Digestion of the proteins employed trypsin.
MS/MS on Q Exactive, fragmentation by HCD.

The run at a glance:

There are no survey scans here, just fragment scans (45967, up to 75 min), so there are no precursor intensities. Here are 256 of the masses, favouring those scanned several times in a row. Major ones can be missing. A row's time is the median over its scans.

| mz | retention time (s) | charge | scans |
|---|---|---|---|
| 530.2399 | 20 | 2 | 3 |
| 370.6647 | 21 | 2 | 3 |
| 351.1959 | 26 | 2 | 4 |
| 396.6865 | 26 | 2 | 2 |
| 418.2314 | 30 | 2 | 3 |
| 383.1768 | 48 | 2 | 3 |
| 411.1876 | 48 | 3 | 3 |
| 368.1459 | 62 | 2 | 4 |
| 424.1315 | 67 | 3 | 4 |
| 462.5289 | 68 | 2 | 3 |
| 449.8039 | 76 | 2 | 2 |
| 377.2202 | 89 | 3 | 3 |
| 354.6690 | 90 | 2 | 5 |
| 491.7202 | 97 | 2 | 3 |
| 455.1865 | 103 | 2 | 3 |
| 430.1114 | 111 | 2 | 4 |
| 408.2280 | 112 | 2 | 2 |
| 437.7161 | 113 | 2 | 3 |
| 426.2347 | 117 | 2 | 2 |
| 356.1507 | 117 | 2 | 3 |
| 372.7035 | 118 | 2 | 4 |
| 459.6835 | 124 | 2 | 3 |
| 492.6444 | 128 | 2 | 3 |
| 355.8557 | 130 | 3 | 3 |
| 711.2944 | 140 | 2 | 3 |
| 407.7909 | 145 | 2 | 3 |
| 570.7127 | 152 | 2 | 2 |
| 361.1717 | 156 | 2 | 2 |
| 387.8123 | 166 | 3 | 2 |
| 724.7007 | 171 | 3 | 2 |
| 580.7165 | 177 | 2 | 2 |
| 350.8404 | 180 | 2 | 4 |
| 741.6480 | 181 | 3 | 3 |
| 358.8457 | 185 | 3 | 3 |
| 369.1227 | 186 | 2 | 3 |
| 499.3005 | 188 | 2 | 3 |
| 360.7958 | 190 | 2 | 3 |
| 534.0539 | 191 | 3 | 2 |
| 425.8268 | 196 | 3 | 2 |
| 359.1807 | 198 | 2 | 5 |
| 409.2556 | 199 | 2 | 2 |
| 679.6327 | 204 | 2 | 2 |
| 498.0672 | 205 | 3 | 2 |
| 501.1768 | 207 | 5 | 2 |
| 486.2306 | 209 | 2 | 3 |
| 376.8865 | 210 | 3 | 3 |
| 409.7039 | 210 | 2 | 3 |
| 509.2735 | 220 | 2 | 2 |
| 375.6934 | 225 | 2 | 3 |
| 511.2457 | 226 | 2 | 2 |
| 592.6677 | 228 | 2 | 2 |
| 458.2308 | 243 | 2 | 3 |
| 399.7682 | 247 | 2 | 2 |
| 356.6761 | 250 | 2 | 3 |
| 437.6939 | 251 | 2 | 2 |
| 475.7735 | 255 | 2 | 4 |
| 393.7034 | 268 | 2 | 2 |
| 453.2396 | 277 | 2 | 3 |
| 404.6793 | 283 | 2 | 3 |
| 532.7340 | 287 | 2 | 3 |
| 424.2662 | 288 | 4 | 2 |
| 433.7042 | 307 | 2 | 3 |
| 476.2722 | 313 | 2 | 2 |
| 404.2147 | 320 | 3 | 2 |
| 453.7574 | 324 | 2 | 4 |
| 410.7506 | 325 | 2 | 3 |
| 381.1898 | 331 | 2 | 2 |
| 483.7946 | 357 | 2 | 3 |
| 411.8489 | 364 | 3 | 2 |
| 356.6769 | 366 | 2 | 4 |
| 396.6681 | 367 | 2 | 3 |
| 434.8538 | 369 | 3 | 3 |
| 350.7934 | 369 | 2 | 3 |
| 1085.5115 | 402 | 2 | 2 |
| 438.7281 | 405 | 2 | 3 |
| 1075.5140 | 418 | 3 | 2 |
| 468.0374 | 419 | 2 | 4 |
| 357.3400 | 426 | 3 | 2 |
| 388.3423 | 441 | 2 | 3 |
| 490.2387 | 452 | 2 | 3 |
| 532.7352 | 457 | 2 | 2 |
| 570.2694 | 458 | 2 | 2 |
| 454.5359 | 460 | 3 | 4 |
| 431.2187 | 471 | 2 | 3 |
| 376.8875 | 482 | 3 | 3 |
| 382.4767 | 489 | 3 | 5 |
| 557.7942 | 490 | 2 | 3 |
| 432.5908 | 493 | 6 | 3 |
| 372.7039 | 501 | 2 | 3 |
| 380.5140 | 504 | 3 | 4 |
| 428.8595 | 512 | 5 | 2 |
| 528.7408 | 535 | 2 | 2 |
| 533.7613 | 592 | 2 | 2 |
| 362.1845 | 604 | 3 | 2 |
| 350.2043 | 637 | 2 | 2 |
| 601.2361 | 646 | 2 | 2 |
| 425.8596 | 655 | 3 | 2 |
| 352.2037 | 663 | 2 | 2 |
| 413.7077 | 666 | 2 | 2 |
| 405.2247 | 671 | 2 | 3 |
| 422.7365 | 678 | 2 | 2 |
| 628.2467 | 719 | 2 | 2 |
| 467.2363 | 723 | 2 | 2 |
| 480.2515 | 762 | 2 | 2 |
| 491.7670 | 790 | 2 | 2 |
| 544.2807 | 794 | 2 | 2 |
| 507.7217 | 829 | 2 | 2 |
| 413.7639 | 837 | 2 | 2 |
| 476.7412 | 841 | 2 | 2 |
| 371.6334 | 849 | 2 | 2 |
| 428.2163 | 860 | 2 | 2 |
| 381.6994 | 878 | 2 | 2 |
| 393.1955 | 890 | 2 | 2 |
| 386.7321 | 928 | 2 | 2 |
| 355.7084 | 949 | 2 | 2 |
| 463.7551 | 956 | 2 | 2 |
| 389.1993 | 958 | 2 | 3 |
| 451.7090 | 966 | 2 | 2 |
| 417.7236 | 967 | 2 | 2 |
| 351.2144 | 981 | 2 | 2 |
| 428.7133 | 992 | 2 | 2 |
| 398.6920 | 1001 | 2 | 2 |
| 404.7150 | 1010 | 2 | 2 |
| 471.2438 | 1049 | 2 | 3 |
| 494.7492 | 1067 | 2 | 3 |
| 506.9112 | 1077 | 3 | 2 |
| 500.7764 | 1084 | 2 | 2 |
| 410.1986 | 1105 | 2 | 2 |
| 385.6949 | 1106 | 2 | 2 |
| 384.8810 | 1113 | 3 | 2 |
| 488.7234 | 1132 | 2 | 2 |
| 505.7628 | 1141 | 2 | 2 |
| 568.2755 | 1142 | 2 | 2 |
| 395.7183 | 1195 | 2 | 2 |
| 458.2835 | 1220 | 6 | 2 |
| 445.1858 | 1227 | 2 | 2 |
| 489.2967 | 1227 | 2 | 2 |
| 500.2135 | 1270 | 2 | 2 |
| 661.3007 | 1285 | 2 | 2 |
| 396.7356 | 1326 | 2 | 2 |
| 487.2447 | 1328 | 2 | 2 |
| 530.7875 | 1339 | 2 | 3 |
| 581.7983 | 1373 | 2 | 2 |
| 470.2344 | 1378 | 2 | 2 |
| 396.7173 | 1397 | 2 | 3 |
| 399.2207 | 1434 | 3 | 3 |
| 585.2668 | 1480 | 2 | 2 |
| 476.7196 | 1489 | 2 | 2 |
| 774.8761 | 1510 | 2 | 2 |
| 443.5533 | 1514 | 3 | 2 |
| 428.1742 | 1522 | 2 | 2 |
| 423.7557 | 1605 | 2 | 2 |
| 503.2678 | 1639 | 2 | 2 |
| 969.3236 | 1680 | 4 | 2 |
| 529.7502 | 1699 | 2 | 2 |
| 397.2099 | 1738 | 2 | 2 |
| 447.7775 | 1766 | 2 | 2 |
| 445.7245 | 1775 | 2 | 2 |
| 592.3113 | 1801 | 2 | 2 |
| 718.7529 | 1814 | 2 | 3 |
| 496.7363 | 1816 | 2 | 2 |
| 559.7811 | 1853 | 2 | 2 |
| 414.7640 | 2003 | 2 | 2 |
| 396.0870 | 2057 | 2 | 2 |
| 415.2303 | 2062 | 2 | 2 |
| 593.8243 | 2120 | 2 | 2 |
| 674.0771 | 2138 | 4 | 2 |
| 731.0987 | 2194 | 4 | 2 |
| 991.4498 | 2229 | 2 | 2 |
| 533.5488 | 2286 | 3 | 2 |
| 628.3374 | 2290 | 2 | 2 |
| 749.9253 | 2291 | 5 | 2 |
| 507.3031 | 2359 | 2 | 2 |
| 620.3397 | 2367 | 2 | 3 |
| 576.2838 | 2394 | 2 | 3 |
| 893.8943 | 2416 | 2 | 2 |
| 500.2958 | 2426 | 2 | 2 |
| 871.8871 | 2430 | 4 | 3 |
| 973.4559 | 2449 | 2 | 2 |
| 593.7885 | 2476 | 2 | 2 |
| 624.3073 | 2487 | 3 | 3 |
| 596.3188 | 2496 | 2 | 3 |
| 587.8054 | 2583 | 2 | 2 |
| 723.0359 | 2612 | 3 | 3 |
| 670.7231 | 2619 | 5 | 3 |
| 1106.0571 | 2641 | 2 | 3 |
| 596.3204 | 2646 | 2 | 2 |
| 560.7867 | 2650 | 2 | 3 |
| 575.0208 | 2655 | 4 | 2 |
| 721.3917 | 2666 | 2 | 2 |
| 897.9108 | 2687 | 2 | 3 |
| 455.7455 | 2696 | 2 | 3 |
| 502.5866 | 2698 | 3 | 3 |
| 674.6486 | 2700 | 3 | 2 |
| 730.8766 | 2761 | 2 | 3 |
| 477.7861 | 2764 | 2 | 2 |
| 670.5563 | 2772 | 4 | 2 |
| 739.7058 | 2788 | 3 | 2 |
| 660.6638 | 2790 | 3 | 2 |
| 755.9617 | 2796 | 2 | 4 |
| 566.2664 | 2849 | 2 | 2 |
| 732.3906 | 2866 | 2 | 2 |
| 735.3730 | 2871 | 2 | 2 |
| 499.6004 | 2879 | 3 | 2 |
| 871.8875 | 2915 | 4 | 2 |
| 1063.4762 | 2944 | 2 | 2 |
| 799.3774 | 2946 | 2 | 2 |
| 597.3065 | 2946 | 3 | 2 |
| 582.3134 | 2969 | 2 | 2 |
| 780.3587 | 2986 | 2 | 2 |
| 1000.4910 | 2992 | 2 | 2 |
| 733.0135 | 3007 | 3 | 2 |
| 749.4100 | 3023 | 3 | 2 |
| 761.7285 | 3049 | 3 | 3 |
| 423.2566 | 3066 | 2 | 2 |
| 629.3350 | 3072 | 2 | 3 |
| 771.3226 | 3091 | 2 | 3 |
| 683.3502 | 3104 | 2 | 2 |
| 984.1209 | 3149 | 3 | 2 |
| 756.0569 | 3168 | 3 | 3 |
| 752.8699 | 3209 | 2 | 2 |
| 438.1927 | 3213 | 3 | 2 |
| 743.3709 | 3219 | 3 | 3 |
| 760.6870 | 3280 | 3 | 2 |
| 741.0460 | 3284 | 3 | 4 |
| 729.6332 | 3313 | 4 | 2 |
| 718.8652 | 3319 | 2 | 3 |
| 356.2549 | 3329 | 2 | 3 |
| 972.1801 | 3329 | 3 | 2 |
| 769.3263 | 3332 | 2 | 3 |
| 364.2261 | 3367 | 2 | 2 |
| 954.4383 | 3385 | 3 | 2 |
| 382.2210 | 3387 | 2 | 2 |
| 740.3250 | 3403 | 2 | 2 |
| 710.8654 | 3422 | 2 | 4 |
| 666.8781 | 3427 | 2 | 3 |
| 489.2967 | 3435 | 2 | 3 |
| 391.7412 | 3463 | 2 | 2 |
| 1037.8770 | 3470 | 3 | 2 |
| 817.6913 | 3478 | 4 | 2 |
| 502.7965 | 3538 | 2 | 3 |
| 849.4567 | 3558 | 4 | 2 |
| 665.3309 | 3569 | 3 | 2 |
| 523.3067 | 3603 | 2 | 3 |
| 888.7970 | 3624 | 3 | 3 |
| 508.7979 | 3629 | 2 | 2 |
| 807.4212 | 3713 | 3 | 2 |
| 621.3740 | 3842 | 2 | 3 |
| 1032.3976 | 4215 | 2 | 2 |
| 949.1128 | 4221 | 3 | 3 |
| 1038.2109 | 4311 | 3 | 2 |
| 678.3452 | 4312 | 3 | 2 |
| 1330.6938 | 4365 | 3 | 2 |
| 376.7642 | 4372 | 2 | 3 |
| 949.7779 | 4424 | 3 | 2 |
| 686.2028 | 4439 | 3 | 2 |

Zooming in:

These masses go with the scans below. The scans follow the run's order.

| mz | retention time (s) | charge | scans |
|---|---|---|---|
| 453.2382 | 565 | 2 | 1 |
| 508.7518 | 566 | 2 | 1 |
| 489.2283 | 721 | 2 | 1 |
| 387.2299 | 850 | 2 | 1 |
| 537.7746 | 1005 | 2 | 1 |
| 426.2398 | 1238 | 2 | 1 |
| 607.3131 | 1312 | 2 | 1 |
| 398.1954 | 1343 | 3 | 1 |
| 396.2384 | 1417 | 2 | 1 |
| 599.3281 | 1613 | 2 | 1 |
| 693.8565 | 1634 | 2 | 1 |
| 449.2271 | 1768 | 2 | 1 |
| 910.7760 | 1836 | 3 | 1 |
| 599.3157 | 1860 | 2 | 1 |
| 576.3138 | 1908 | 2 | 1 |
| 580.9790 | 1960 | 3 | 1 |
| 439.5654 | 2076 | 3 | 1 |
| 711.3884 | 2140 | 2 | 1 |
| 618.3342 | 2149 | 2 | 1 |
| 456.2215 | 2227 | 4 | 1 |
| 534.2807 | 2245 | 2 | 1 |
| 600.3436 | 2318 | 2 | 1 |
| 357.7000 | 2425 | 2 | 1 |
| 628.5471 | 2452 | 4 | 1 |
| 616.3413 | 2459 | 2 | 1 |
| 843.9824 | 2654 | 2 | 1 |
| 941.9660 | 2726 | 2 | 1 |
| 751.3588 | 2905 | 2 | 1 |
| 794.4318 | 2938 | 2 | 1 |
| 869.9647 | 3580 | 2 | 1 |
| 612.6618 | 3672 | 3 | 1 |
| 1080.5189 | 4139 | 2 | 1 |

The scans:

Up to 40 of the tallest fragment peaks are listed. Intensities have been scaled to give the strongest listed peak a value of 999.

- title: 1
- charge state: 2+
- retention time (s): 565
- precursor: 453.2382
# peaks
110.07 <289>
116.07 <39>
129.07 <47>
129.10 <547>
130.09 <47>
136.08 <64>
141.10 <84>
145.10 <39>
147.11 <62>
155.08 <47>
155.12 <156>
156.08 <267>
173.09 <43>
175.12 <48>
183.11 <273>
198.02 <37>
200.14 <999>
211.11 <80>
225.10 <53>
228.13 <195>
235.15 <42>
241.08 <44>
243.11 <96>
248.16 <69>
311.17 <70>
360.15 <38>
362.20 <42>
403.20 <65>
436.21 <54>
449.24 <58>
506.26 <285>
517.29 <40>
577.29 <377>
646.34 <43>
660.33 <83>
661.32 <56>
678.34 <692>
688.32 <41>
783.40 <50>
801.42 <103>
Peak annotations: 129.07 -> internal AG; 129.10 -> y1-H2O; 130.09 -> y1-NH3; 145.10 -> internal TA-CO; 147.11 -> y1; 155.08 -> internal TA-H2O; 173.09 -> internal TA; 200.14 -> a2; 211.11 -> b2-NH3; 228.13 -> b2; 248.16 -> y2; 311.17 -> b3-H2O; 360.15 -> internal GSNT; 362.20 -> y3; 449.24 -> y4; 506.26 -> y5; 577.29 -> y6; 660.33 -> y7-H2O; 678.34 -> y7
Peptide matches:
1. NLTAGSNTK 0.99

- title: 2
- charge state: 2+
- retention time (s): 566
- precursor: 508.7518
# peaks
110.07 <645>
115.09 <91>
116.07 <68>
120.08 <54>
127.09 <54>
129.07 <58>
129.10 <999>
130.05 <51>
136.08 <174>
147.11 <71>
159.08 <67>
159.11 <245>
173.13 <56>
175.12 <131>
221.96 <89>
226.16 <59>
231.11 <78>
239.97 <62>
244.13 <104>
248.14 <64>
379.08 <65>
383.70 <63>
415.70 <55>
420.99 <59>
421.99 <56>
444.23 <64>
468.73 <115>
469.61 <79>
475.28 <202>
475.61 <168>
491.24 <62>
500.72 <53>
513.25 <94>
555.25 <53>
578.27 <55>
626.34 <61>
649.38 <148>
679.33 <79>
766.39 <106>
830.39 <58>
Peak annotations: 110.07 -> H immonium; 159.11 -> a2; 175.12 -> y1; 244.13 -> b3; 383.70 -> y7-CH4SO++; 415.70 -> y7++; 513.25 -> y4; 626.34 -> y5; 830.39 -> y7
Peptide matches:
1. SVGM(ox)LHNSR 0.99

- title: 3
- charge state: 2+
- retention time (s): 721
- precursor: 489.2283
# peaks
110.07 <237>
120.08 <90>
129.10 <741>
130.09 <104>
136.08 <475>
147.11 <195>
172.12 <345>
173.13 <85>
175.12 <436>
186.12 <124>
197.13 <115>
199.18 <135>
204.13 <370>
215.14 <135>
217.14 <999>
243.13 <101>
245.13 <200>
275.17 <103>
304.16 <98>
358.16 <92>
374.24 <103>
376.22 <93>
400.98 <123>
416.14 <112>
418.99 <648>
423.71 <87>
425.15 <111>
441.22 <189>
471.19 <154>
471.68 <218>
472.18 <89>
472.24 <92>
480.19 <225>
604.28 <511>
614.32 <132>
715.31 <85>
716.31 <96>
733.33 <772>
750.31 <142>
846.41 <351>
Peak annotations: 110.07 -> H immonium; 136.08 -> Y immonium; 175.12 -> y1; 215.14 -> internal LE-CO; 217.14 -> a2; 243.13 -> internal LE; 245.13 -> b2; 304.16 -> y2; 358.16 -> y5-H2O++; 423.71 -> y6++; 441.22 -> y3; 604.28 -> y4; 715.31 -> y5-H2O; 716.31 -> y5-NH3; 733.33 -> y5; 846.41 -> y6
Peptide matches:
1. MLEYHER 0.99

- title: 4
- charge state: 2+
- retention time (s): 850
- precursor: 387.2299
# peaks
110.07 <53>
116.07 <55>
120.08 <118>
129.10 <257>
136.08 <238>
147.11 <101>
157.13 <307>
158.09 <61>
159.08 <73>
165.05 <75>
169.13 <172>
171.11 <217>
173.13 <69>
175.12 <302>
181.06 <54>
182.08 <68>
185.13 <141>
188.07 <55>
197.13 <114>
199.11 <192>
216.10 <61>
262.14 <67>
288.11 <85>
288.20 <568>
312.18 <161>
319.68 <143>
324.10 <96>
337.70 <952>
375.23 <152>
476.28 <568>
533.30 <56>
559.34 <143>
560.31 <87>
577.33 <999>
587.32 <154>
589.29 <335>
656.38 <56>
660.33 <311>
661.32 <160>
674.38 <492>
Peak annotations: 158.09 -> y1-NH3; 169.13 -> a2; 171.11 -> internal PT-CO; 175.12 -> y1; 197.13 -> b2; 199.11 -> internal PT; 288.20 -> y2; 337.70 -> y6++; 375.23 -> y3; 476.28 -> y4; 577.33 -> y5; 656.38 -> y6-H2O; 674.38 -> y6
Peptide matches:
1. VPTTSLR 0.99

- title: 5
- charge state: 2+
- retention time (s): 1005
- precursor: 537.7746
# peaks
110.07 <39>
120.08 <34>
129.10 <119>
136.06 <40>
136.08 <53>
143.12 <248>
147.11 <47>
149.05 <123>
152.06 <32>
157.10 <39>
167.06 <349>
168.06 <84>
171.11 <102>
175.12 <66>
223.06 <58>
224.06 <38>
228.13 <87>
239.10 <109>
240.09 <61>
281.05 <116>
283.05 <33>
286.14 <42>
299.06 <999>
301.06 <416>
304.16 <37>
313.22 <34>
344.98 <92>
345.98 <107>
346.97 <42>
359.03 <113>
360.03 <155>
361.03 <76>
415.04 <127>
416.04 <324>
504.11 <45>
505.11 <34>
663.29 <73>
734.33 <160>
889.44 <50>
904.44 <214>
Peak annotations: 143.12 -> a2; 171.11 -> b2; 175.12 -> y1; 228.13 -> b3; 304.16 -> y2; 663.29 -> y5; 734.33 -> y6; 904.44 -> y8
Peptide matches:
1. AVGLATEEER 0.99

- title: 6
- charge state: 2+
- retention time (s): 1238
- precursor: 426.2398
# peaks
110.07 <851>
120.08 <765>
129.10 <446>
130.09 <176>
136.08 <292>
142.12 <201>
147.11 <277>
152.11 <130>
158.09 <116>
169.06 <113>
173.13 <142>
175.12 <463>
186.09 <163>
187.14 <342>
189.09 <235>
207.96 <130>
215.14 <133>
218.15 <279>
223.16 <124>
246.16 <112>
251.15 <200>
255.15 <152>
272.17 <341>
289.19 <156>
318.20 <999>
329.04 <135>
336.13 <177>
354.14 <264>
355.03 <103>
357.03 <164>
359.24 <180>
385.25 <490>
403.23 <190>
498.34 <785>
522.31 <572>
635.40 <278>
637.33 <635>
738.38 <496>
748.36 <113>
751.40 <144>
Peak annotations: 110.07 -> H immonium; 158.09 -> y1-NH3; 175.12 -> y1; 189.09 -> a2; 318.20 -> y5++; 336.13 -> b3-H2O; 354.14 -> b3; 385.25 -> y3; 498.34 -> y4; 635.40 -> y5
Peptide matches:
1. (ac)-SSHLPIR 0.95

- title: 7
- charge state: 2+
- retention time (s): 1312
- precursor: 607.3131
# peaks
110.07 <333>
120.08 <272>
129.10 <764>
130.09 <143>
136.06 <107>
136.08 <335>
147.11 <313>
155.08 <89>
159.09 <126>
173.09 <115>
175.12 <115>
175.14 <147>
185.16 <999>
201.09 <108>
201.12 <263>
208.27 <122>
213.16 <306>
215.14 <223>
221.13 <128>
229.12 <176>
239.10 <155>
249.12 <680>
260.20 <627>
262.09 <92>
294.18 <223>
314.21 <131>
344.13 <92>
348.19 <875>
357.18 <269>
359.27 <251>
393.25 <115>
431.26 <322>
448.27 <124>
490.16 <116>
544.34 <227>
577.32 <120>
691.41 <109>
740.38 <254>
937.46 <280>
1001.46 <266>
Peak annotations: 129.10 -> y1-H2O; 130.09 -> y1-NH3; 136.08 -> Y immonium; 147.11 -> y1; 185.16 -> a2; 213.16 -> b2; 260.20 -> y2; 448.27 -> y4; 577.32 -> y5; 740.38 -> y6; 937.46 -> y8-CH4SO; 1001.46 -> y8
Peptide matches:
1. VINM(ox)YESTLK 0.99

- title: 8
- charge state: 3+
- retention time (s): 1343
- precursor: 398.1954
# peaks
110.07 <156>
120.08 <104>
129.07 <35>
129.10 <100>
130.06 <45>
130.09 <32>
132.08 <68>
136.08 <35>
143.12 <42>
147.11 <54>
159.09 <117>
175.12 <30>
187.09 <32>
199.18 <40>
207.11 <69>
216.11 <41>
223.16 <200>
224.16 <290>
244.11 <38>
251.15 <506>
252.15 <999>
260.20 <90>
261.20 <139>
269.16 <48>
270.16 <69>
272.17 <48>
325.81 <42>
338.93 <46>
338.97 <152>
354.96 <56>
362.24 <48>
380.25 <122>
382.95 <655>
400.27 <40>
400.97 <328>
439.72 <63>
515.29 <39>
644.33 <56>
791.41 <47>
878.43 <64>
Peak annotations: 120.08 -> F immonium; 129.07 -> b2; 159.09 -> W immonium; 175.12 -> y1; 272.17 -> y2; 400.27 -> y3; 439.72 -> y7++; 515.29 -> y4; 644.33 -> y5; 791.41 -> y6; 878.43 -> y7
Peptide matches:
1. AGWSFEDKPR 0.90

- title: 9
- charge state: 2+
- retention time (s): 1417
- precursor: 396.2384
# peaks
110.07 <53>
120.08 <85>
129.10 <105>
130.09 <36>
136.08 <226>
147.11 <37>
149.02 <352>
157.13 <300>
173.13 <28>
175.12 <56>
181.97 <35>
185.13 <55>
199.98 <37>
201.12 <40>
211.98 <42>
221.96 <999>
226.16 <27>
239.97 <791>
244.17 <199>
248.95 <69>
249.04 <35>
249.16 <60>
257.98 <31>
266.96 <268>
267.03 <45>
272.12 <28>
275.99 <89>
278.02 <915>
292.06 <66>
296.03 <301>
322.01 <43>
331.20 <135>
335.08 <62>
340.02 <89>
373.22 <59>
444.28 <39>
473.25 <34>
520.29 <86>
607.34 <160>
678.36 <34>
Peak annotations: 129.10 -> y1-H2O; 130.09 -> y1-NH3; 136.08 -> Y immonium; 147.11 -> y1; 157.13 -> a2; 185.13 -> b2; 226.16 -> y2-H2O; 244.17 -> y2; 331.20 -> y3; 444.28 -> y4; 607.34 -> y5
Peptide matches:
1. ALYLSPK 0.98

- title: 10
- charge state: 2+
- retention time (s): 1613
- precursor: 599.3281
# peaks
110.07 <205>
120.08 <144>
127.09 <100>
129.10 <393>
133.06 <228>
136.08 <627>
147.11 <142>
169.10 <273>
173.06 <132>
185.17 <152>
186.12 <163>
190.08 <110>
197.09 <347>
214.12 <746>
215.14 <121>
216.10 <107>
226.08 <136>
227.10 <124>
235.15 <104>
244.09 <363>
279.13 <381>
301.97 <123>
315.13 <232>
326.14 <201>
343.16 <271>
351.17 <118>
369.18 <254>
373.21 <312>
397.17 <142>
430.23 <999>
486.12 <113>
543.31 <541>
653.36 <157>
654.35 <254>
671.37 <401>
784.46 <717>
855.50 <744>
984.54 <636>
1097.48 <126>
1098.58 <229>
Peak annotations: 129.10 -> y1-H2O; 147.11 -> y1; 186.12 -> a2; 197.09 -> b2-NH3; 214.12 -> b2; 216.10 -> internal NE-CO; 226.08 -> internal NE-H2O; 227.10 -> internal PE; 244.09 -> internal NE; 315.13 -> internal NEA; 326.14 -> b3-NH3; 343.16 -> b3; 373.21 -> y3; 397.17 -> b4-NH3; 430.23 -> y4; 543.31 -> y5; 653.36 -> y6-H2O; 654.35 -> y6-NH3; 671.37 -> y6; 784.46 -> y7; 855.50 -> y8; 984.54 -> y9; 1098.58 -> y10
Peptide matches:
1. VNEALQLGPEK 0.99

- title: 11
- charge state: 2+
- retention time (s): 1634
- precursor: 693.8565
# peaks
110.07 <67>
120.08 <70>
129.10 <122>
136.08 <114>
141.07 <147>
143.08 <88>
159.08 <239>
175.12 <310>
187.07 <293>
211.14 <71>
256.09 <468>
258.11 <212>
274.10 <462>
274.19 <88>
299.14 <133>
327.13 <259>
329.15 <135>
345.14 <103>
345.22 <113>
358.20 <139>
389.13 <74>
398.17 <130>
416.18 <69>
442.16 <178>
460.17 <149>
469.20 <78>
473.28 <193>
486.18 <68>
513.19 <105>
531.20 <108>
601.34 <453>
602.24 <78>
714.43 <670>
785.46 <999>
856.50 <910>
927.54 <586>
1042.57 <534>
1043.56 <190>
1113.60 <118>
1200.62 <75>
Peak annotations: 143.08 -> internal AA; 159.08 -> a2; 175.12 -> y1; 187.07 -> b2; 256.09 -> b3-H2O; 258.11 -> internal ADA; 274.10 -> b3; 274.19 -> y2; 327.13 -> b4-H2O; 329.15 -> internal ADAA; 345.14 -> b4; 345.22 -> y3; 389.13 -> internal DSAD; 442.16 -> b5-H2O; 460.17 -> b5; 473.28 -> y4; 513.19 -> b6-H2O; 531.20 -> b6; 601.34 -> y5; 602.24 -> b7; 714.43 -> y6; 785.46 -> y7; 856.50 -> y8; 927.54 -> y9; 1042.57 -> y10; 1113.60 -> y11
Peptide matches:
1. ADSADAAALQQAVR 0.99

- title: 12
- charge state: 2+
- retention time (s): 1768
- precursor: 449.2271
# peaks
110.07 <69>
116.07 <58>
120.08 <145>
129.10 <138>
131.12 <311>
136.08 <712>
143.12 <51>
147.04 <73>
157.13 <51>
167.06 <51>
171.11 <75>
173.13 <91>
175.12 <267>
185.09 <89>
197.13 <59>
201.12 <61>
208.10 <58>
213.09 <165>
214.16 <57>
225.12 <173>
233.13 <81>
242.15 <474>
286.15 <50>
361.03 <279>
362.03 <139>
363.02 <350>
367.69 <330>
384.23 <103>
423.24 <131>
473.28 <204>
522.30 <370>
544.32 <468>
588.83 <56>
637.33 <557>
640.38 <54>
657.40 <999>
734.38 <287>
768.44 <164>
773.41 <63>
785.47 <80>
Peak annotations: 120.08 -> F immonium; 136.08 -> Y immonium; 175.12 -> y1; 233.13 -> a2; 367.69 -> y6++; 423.24 -> y3; 522.30 -> y4; 637.33 -> y5; 734.38 -> y6
Peptide matches:
1. YPDVTFR 0.99

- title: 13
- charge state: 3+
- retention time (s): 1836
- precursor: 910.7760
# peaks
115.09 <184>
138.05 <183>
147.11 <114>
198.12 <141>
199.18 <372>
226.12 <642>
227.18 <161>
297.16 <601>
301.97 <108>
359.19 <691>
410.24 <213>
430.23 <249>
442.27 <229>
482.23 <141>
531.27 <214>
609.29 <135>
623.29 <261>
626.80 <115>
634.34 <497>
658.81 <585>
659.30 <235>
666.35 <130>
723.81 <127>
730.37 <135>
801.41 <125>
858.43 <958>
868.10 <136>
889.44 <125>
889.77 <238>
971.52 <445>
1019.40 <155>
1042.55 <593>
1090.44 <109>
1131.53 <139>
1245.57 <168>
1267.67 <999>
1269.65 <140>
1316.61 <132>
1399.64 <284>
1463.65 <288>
Peak annotations: 147.11 -> y1; 198.12 -> internal PQ-CO; 199.18 -> a2; 226.12 -> internal PQ; 227.18 -> b2; 297.16 -> internal PQA; 359.19 -> y3; 410.24 -> internal PQAI; 430.23 -> y4; 531.27 -> y5; 623.29 -> b12++; 634.34 -> y13++; 658.81 -> b13++; 723.81 -> b14-NH3++; 730.37 -> y7; 801.41 -> y8; 858.43 -> y9; 889.44 -> parent-CH4SO+++; 971.52 -> y10; 1042.55 -> y11; 1131.53 -> b11; 1245.57 -> b12; 1267.67 -> y13; 1316.61 -> b13; 1399.64 -> b14-CH4SO; 1463.65 -> b14
Peptide matches:
1. LLGSFNHGSM(ox)ANAM(ox)PQAIGAQATAPDK 0.99

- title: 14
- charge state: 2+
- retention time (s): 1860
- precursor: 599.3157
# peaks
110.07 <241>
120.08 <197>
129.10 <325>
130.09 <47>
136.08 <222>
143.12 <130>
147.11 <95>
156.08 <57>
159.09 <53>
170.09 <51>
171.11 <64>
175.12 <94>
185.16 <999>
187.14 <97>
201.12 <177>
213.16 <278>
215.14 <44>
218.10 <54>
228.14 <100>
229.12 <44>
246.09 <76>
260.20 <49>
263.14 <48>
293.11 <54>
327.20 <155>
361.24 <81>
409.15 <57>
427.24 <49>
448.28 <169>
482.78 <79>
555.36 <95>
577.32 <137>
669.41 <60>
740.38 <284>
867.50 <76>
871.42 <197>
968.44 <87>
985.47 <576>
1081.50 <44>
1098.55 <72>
Against scan 7, the neutral mass is about 15.99 Da lighter. The peaks in common include that scan's b2, y1, y2, y4, y5 and y6. Shifted by that mass: that scan's y8 to 985.47.
Peak annotations: 129.10 -> y1-H2O; 130.09 -> y1-NH3; 136.08 -> Y immonium; 147.11 -> y1; 185.16 -> a2; 187.14 -> internal TL-CO; 213.16 -> b2; 215.14 -> internal TL; 218.10 -> internal NM-CO; 228.14 -> internal IN; 246.09 -> internal NM; 260.20 -> y2; 293.11 -> internal YE; 327.20 -> b3; 361.24 -> y3; 409.15 -> internal NMY; 448.28 -> y4; 577.32 -> y5; 740.38 -> y6; 871.42 -> y7; 968.44 -> y8-NH3; 985.47 -> y8; 1098.55 -> y9
Peptide matches:
1. VINMYESTLK 0.99

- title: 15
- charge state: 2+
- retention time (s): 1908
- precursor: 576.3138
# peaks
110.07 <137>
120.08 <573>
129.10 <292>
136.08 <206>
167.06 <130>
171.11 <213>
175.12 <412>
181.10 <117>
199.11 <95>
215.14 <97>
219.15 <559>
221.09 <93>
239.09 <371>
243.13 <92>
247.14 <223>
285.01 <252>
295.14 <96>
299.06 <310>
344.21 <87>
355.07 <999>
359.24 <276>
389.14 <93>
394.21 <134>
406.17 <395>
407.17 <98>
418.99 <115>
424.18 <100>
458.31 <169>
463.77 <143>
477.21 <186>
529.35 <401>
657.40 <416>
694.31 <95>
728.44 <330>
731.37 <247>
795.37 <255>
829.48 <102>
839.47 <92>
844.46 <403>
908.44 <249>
Peak annotations: 175.12 -> y1; 295.14 -> a3; 359.24 -> y3; 406.17 -> b4-H2O; 424.18 -> b4; 458.31 -> y4; 463.77 -> y9++; 477.21 -> b5-H2O; 529.35 -> y5; 657.40 -> y6; 694.31 -> b7; 728.44 -> y7; 829.48 -> y8
Peptide matches:
1. (pyro)-QNPTAQAVAIR 0.99

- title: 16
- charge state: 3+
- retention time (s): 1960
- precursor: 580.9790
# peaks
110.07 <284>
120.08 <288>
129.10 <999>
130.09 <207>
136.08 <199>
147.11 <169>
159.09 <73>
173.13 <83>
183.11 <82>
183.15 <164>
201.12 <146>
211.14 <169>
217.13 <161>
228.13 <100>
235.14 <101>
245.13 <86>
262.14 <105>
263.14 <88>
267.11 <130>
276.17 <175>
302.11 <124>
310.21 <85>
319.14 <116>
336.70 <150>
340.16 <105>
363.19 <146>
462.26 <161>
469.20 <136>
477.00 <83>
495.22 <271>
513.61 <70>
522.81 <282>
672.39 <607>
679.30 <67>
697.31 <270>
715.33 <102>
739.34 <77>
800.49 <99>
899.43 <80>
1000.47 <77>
Peak annotations: 110.07 -> H immonium; 120.08 -> F immonium; 129.10 -> y1-H2O; 130.09 -> y1-NH3; 147.11 -> y1; 173.13 -> internal VT-CO; 183.11 -> internal VT-H2O; 183.15 -> internal PI-CO; 201.12 -> internal VT; 211.14 -> internal PI; 217.13 -> internal PF-CO; 245.13 -> internal PF; 262.14 -> y2; 267.11 -> internal HE; 276.17 -> internal FK; 310.21 -> internal PIV; 336.70 -> y6++; 340.16 -> b3; 363.19 -> y3; 462.26 -> y4; 469.20 -> b4; 495.22 -> internal HELD; 513.61 -> y13+++; 522.81 -> y9++; 672.39 -> y6; 679.30 -> b6-H2O; 697.31 -> b6; 800.49 -> y7
Peptide matches:
1. TTHELDPFKPIVTDK 0.99

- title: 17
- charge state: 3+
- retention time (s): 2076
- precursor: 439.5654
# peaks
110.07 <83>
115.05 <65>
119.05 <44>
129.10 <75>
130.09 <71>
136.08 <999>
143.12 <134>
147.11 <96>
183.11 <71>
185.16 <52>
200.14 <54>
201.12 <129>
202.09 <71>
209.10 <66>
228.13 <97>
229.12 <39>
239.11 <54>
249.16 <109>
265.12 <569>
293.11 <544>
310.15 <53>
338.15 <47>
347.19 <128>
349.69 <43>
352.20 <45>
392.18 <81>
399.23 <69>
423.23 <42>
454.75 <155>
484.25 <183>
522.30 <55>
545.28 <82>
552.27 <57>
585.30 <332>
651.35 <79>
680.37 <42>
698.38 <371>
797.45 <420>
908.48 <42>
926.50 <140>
Peak annotations: 110.07 -> H immonium; 115.05 -> b2; 129.10 -> y1-H2O; 130.09 -> y1-NH3; 136.08 -> Y immonium; 147.11 -> y1; 200.14 -> a3; 201.12 -> internal EV-CO; 209.10 -> internal HA; 228.13 -> b3; 229.12 -> internal EV; 239.11 -> internal TH; 265.12 -> internal YE-CO; 293.11 -> internal YE; 310.15 -> internal THA; 338.15 -> internal HAE; 347.19 -> y3; 349.69 -> y6++; 352.20 -> internal LTH; 392.18 -> internal YEV; 399.23 -> y7++; 454.75 -> y8-H2O++; 484.25 -> y4; 545.28 -> y9++; 585.30 -> y5; 680.37 -> y6-H2O; 698.38 -> y6; 797.45 -> y7; 908.48 -> y8-H2O; 926.50 -> y8
Peptide matches:
1. GGIYEVLTHAEK 0.99

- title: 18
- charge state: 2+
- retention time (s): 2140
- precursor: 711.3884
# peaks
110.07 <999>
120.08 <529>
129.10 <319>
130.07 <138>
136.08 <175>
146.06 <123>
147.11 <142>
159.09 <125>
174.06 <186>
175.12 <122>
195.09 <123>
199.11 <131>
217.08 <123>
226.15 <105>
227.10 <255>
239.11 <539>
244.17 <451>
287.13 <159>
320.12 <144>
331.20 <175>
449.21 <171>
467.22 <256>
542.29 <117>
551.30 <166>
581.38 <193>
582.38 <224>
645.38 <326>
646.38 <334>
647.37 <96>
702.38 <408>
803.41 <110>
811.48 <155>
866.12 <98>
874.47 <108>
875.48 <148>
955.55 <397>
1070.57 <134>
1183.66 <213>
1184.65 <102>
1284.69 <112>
Peak annotations: 110.07 -> H immonium; 129.10 -> y1-H2O; 147.11 -> y1; 226.15 -> y2-H2O; 239.11 -> b2; 244.17 -> y2; 331.20 -> y3; 449.21 -> b4-H2O; 467.22 -> b4; 702.38 -> parent-H2O++; 955.55 -> y9; 1070.57 -> y10; 1183.66 -> y11; 1284.69 -> y12
Peptide matches:
1. HTIDPVIDSLSPK 0.99

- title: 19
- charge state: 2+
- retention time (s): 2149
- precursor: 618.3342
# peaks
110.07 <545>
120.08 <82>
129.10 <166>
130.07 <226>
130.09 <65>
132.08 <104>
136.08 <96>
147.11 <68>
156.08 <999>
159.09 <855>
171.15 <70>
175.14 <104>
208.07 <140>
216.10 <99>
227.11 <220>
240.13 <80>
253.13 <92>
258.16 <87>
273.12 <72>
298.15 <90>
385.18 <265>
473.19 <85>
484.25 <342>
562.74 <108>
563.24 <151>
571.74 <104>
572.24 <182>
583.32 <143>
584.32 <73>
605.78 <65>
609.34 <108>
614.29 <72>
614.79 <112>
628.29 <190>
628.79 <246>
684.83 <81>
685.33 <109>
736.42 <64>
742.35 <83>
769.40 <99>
Peak annotations: 129.10 -> y1-H2O; 130.09 -> y1-NH3; 136.08 -> Y immonium; 147.11 -> y1; 216.10 -> b2; 273.12 -> b3; 609.34 -> parent-H2O++; 736.42 -> y6
Peptide matches:
1. QSGQVYELLAK 0.55

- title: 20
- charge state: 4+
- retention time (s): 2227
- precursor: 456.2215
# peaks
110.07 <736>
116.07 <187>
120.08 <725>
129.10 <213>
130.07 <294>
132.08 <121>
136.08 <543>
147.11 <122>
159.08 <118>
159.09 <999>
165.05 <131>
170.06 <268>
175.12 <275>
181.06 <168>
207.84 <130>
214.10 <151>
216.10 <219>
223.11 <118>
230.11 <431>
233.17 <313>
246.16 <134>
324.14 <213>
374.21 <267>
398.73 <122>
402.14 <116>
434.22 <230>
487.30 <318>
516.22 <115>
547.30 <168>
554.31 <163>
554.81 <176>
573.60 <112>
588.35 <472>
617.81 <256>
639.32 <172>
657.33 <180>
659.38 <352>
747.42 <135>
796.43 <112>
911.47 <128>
Peak annotations: 110.07 -> H immonium; 159.09 -> W immonium; 175.12 -> y1; 216.10 -> b2; 246.16 -> y2; 324.14 -> internal WH; 374.21 -> y3; 398.73 -> y7++; 487.30 -> y4; 588.35 -> y5; 617.81 -> y10++; 659.38 -> y6; 911.47 -> y8
Peptide matches:
1. SQWWHWDHATLQAR 0.99

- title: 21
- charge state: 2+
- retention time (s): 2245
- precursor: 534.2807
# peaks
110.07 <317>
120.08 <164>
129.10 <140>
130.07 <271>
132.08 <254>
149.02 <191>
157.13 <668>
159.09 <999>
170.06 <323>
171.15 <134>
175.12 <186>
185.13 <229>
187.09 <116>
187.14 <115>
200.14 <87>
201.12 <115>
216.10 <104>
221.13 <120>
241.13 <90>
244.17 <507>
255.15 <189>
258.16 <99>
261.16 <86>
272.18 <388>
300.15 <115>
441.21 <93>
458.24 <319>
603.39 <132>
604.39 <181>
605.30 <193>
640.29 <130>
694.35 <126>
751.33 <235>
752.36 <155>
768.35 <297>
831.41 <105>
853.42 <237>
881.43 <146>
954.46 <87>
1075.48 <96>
Peak annotations: 120.08 -> F immonium; 175.12 -> y1; 187.14 -> a2; 441.21 -> y4-NH3; 458.24 -> y4; 605.30 -> y5; 752.36 -> y6; 853.42 -> y7; 954.46 -> y8
Peptide matches:
1. LTTFFPGER 0.99

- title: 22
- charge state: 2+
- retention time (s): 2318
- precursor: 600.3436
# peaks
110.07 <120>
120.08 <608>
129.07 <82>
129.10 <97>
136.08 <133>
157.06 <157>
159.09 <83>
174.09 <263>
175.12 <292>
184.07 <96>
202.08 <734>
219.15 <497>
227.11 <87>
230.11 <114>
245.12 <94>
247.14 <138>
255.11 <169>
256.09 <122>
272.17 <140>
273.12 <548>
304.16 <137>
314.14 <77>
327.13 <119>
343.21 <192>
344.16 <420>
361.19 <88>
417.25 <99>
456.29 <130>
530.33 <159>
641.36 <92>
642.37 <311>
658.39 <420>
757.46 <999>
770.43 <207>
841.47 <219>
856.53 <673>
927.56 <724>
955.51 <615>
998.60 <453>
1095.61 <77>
Peak annotations: 174.09 -> a2; 175.12 -> y1; 184.07 -> b2-H2O; 202.08 -> b2; 230.11 -> internal SAA; 245.12 -> a3; 255.11 -> b3-H2O; 256.09 -> b3-NH3; 273.12 -> b3; 304.16 -> y2; 327.13 -> b4-NH3; 344.16 -> b4; 417.25 -> y3; 530.33 -> y4; 641.36 -> y5-NH3; 658.39 -> y5; 757.46 -> y6; 856.53 -> y7; 927.56 -> y8; 998.60 -> y9
Peptide matches:
1. NSAAVVQLIER 0.99

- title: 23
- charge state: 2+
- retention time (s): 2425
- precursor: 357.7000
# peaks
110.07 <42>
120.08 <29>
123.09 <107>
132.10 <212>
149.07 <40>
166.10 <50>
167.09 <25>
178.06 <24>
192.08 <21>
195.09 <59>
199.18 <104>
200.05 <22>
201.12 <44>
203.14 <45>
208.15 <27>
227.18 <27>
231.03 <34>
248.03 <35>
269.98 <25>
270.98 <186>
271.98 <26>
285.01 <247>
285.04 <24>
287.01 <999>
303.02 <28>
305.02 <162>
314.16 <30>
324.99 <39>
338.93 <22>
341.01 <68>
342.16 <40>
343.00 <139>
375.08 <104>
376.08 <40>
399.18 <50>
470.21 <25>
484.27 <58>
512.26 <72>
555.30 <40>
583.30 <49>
Peak annotations: 110.07 -> H immonium; 120.08 -> F immonium; 132.10 -> y1; 167.09 -> a2; 195.09 -> b2; 203.14 -> y2; 314.16 -> a3; 342.16 -> b3; 399.18 -> b4; 484.27 -> a5; 512.26 -> b5; 555.30 -> a6; 583.30 -> b6
Peptide matches:
1. GHFGLAL 0.98

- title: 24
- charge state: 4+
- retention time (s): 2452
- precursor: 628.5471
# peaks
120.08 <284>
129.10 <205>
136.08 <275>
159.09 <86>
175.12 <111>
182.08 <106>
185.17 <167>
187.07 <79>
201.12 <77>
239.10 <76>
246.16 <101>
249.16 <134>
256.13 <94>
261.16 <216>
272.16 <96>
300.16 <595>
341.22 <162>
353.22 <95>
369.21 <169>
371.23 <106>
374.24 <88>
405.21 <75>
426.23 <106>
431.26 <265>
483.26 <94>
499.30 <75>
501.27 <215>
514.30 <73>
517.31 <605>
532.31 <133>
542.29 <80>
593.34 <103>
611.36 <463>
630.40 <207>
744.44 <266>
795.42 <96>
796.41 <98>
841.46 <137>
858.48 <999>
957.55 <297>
Peak annotations: no ion series assigned
Peptide matches: unknown
Part of the spectrum fits: ADLVNNLGTIAR (2+), giving 175.12 -> y1; 187.07 -> b2; 246.16 -> y2; 300.16 -> b3; 517.31 -> y5; 630.40 -> y6; 858.48 -> y8; 957.55 -> y9

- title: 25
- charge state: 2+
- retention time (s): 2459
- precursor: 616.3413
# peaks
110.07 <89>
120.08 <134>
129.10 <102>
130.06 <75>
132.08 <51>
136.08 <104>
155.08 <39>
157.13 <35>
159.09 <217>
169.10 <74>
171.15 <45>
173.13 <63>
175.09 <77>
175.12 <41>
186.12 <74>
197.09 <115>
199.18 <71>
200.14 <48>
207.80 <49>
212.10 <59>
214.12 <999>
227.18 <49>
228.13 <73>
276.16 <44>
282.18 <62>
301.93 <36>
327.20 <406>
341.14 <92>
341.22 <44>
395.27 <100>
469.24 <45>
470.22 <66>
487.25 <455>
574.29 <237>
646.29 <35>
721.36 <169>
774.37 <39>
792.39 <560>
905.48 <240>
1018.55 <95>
Peak annotations: 120.08 -> F immonium; 129.10 -> y1-H2O; 186.12 -> a2; 197.09 -> b2-NH3; 199.18 -> internal LI-CO; 200.14 -> internal NL-CO; 212.10 -> internal PN; 214.12 -> b2; 227.18 -> internal LI; 228.13 -> internal NL; 276.16 -> y2; 327.20 -> b3; 341.14 -> internal PNE; 341.22 -> internal NLI; 469.24 -> y4-H2O; 470.22 -> y4-NH3; 487.25 -> y4; 574.29 -> y5; 721.36 -> y6; 774.37 -> y7-H2O; 792.39 -> y7; 905.48 -> y8
Peptide matches:
1. VNLIAFSPNEK 0.99

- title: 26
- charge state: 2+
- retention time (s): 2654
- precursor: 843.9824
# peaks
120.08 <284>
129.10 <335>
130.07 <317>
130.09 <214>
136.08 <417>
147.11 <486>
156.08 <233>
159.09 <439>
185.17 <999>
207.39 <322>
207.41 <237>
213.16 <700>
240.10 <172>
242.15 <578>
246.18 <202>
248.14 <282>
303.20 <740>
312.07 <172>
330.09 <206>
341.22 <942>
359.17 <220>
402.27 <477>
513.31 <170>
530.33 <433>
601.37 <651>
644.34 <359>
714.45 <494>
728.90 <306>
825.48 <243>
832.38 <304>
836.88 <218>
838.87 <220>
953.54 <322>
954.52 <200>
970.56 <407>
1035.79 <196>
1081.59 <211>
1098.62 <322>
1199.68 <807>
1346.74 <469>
Peak annotations: 120.08 -> F immonium; 129.10 -> y1-H2O; 130.09 -> y1-NH3; 147.11 -> y1; 185.17 -> a2; 213.16 -> b2; 242.15 -> internal LQ; 246.18 -> y2; 303.20 -> y3; 341.22 -> b3; 402.27 -> y4; 513.31 -> y5-NH3; 530.33 -> y5; 601.37 -> y6; 714.45 -> y7; 728.90 -> y13-H2O++; 825.48 -> y8-NH3; 953.54 -> y9-NH3; 970.56 -> y9; 1081.59 -> y10-NH3; 1098.62 -> y10; 1199.68 -> y11; 1346.74 -> y12
Peptide matches:
1. VLQFTQQQLAQVGVK 0.99

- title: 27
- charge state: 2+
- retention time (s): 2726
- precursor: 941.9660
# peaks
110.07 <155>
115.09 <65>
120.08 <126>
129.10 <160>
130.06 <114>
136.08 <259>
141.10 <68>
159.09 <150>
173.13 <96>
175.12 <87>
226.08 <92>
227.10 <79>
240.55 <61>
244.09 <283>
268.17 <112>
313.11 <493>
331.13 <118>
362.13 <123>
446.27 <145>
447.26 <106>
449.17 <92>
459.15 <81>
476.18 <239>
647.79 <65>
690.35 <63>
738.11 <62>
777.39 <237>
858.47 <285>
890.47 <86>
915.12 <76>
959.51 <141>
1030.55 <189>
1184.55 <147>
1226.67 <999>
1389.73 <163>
Peak annotations: 136.08 -> Y immonium; 175.12 -> y1; 226.08 -> b2-H2O; 244.09 -> b2; 268.17 -> internal PVA; 313.11 -> b3-H2O; 331.13 -> b3; 446.27 -> y4; 476.18 -> b4-H2O; 858.47 -> y8; 959.51 -> y9; 1030.55 -> y10; 1226.67 -> y12; 1389.73 -> y13
Peptide matches:
1. NESYYPVATPLSDVATR 0.99

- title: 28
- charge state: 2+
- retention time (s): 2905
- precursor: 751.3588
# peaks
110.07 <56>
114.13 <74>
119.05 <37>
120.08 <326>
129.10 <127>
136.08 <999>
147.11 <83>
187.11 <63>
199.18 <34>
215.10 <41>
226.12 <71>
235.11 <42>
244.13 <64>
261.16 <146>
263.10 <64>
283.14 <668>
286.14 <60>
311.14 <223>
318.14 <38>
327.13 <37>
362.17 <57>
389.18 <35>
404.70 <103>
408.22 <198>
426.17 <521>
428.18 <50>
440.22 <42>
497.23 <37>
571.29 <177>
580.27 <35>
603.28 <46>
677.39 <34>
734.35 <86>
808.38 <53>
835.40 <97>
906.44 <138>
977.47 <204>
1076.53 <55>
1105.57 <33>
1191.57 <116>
Peak annotations: 120.08 -> F immonium; 129.10 -> y1-H2O; 136.08 -> Y immonium; 147.11 -> y1; 187.11 -> internal DV-CO; 215.10 -> internal DV; 235.11 -> internal FD-CO; 244.13 -> y2-NH3; 261.16 -> y2; 263.10 -> internal FD; 283.14 -> a2; 286.14 -> internal DVA; 311.14 -> b2; 327.13 -> internal YY; 362.17 -> internal FDV; 408.22 -> y3; 426.17 -> b3; 428.18 -> internal TYY; 571.29 -> y4; 734.35 -> y5; 835.40 -> y6; 906.44 -> y7; 977.47 -> y8; 1191.57 -> y10
Peptide matches:
1. YFDVAATYYFNK 0.99

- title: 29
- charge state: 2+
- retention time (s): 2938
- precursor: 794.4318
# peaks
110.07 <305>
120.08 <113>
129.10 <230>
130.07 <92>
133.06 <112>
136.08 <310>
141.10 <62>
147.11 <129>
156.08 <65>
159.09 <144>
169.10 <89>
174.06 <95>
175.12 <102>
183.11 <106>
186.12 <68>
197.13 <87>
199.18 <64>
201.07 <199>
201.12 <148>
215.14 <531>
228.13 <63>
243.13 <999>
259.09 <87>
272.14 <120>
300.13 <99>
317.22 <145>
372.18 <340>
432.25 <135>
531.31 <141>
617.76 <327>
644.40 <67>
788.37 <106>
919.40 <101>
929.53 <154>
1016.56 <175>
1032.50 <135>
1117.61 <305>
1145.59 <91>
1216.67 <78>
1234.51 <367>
Peak annotations: 129.10 -> y1-H2O; 147.11 -> y1; 183.11 -> internal VT-H2O; 201.12 -> internal VT; 215.14 -> a2; 243.13 -> b2; 259.09 -> internal EE; 317.22 -> y3; 372.18 -> b3; 432.25 -> y4; 531.31 -> y5; 644.40 -> y6; 929.53 -> y9; 1016.56 -> y10; 1117.61 -> y11; 1216.67 -> y12
Peptide matches:
1. LEEVTSGDLIVDGLK 0.99

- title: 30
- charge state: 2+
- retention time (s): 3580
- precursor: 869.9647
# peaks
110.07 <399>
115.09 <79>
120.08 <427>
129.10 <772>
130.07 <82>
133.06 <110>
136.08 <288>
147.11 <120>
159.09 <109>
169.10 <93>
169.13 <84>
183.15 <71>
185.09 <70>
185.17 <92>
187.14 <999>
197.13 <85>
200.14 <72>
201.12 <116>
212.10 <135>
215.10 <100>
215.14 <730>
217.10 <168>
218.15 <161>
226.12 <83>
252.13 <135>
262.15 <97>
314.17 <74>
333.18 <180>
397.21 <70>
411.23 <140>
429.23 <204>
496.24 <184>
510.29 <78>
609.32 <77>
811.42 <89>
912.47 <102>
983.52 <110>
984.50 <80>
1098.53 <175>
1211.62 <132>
Peak annotations: 129.10 -> y1-H2O; 136.08 -> Y immonium; 147.11 -> y1; 187.14 -> a2; 197.13 -> b2-H2O; 200.14 -> y2-H2O; 201.12 -> y2-NH3; 215.10 -> internal VD; 215.14 -> b2; 218.15 -> y2; 314.17 -> internal VDV; 333.18 -> y3; 411.23 -> b4-H2O; 429.23 -> b4; 496.24 -> y4; 510.29 -> b5-H2O; 609.32 -> y5; 811.42 -> y7; 912.47 -> y8; 983.52 -> y9; 1098.53 -> y10; 1211.62 -> y11
Peptide matches:
1. TIVDVLDATTTLYN(deam)AK 0.99

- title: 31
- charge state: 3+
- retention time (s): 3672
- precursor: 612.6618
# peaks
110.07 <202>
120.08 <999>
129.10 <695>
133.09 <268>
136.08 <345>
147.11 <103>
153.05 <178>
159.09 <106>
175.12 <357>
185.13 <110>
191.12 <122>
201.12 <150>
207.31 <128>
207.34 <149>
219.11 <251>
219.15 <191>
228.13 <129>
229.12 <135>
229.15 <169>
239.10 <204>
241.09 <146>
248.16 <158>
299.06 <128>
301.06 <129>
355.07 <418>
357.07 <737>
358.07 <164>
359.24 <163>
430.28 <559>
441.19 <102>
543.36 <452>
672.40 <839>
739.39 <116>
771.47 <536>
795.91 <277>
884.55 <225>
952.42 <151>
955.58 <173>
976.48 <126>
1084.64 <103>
Peak annotations: 120.08 -> F immonium; 136.08 -> Y immonium; 175.12 -> y1; 185.13 -> internal AL; 191.12 -> a2; 201.12 -> internal VE-CO; 219.11 -> b2; 229.12 -> internal VE; 359.24 -> y3; 430.28 -> y4; 543.36 -> y5; 672.40 -> y6; 771.47 -> y7; 884.55 -> y8; 952.42 -> b9; 1084.64 -> y10
Peptide matches:
1. FAAGNYQEALVELAALR 0.99

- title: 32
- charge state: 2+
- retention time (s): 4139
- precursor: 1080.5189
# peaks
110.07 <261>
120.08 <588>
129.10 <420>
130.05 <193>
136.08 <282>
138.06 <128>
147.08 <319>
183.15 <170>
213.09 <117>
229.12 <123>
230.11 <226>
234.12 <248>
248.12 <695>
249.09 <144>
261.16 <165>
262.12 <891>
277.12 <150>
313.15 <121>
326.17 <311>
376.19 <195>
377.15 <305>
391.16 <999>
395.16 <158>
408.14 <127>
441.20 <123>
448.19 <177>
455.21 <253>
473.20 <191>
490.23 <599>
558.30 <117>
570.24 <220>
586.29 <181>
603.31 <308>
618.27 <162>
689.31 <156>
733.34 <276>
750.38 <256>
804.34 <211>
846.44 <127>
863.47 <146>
Peak annotations: 120.08 -> F immonium; 130.05 -> y1-NH3; 136.08 -> Y immonium; 147.08 -> y1; 213.09 -> internal DP; 229.12 -> internal EV; 230.11 -> y2-H2O; 234.12 -> a2; 248.12 -> y2; 249.09 -> internal M(ox)T; 261.16 -> internal LF; 262.12 -> b2; 277.12 -> internal FE; 326.17 -> internal DPI; 376.19 -> internal FEV; 377.15 -> y3-H2O; 391.16 -> b3; 395.16 -> y3; 408.14 -> internal DEY; 441.20 -> internal DPID; 448.19 -> y4-H2O; 455.21 -> internal PIDE; 473.20 -> b4-NH3; 490.23 -> b4; 586.29 -> b5-NH3; 603.31 -> b5; 618.27 -> internal PIDEY; 689.31 -> internal PIDEYA; 750.38 -> b6; 846.44 -> b7-NH3; 863.47 -> b7
Peptide matches:
1. NFEVLFLVDPIDEYAM(ox)TQ 0.99

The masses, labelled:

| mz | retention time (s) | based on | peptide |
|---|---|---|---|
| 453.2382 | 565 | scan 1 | NLTAGSNTK |
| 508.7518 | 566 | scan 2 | SVGM(ox)LHNSR |
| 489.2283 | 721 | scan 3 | MLEYHER |
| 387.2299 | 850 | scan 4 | VPTTSLR |
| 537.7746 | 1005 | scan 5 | AVGLATEEER |
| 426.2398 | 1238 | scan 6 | (ac)-SSHLPIR |
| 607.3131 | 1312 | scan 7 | VINM(ox)YESTLK |
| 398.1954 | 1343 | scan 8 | AGWSFEDKPR |
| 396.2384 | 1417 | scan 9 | ALYLSPK |
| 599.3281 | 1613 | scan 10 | VNEALQLGPEK |
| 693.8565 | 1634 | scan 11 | ADSADAAALQQAVR |
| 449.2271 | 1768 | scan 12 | YPDVTFR |
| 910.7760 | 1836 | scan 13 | LLGSFNHGSM(ox)ANAM(ox)PQAIGAQATAPDK |
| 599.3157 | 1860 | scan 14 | VINMYESTLK |
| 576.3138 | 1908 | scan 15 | (pyro)-QNPTAQAVAIR |
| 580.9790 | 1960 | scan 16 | TTHELDPFKPIVTDK |
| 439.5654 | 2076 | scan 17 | GGIYEVLTHAEK |
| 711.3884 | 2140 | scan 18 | HTIDPVIDSLSPK |
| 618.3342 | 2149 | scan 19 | QSGQVYELLAK (uncertain) |
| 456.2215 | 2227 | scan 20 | SQWWHWDHATLQAR |
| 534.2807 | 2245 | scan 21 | LTTFFPGER |
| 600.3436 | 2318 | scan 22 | NSAAVVQLIER |
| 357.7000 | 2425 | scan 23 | GHFGLAL |
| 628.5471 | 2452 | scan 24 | unknown |
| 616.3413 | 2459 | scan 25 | VNLIAFSPNEK |
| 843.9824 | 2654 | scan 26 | VLQFTQQQLAQVGVK |
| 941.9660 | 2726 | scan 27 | NESYYPVATPLSDVATR |
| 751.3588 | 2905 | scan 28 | YFDVAATYYFNK |
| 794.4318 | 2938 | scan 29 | LEEVTSGDLIVDGLK |
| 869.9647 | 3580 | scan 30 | TIVDVLDATTTLYN(deam)AK |
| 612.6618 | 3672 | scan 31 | FAAGNYQEALVELAALR |
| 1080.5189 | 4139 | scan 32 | NFEVLFLVDPIDEYAM(ox)TQ |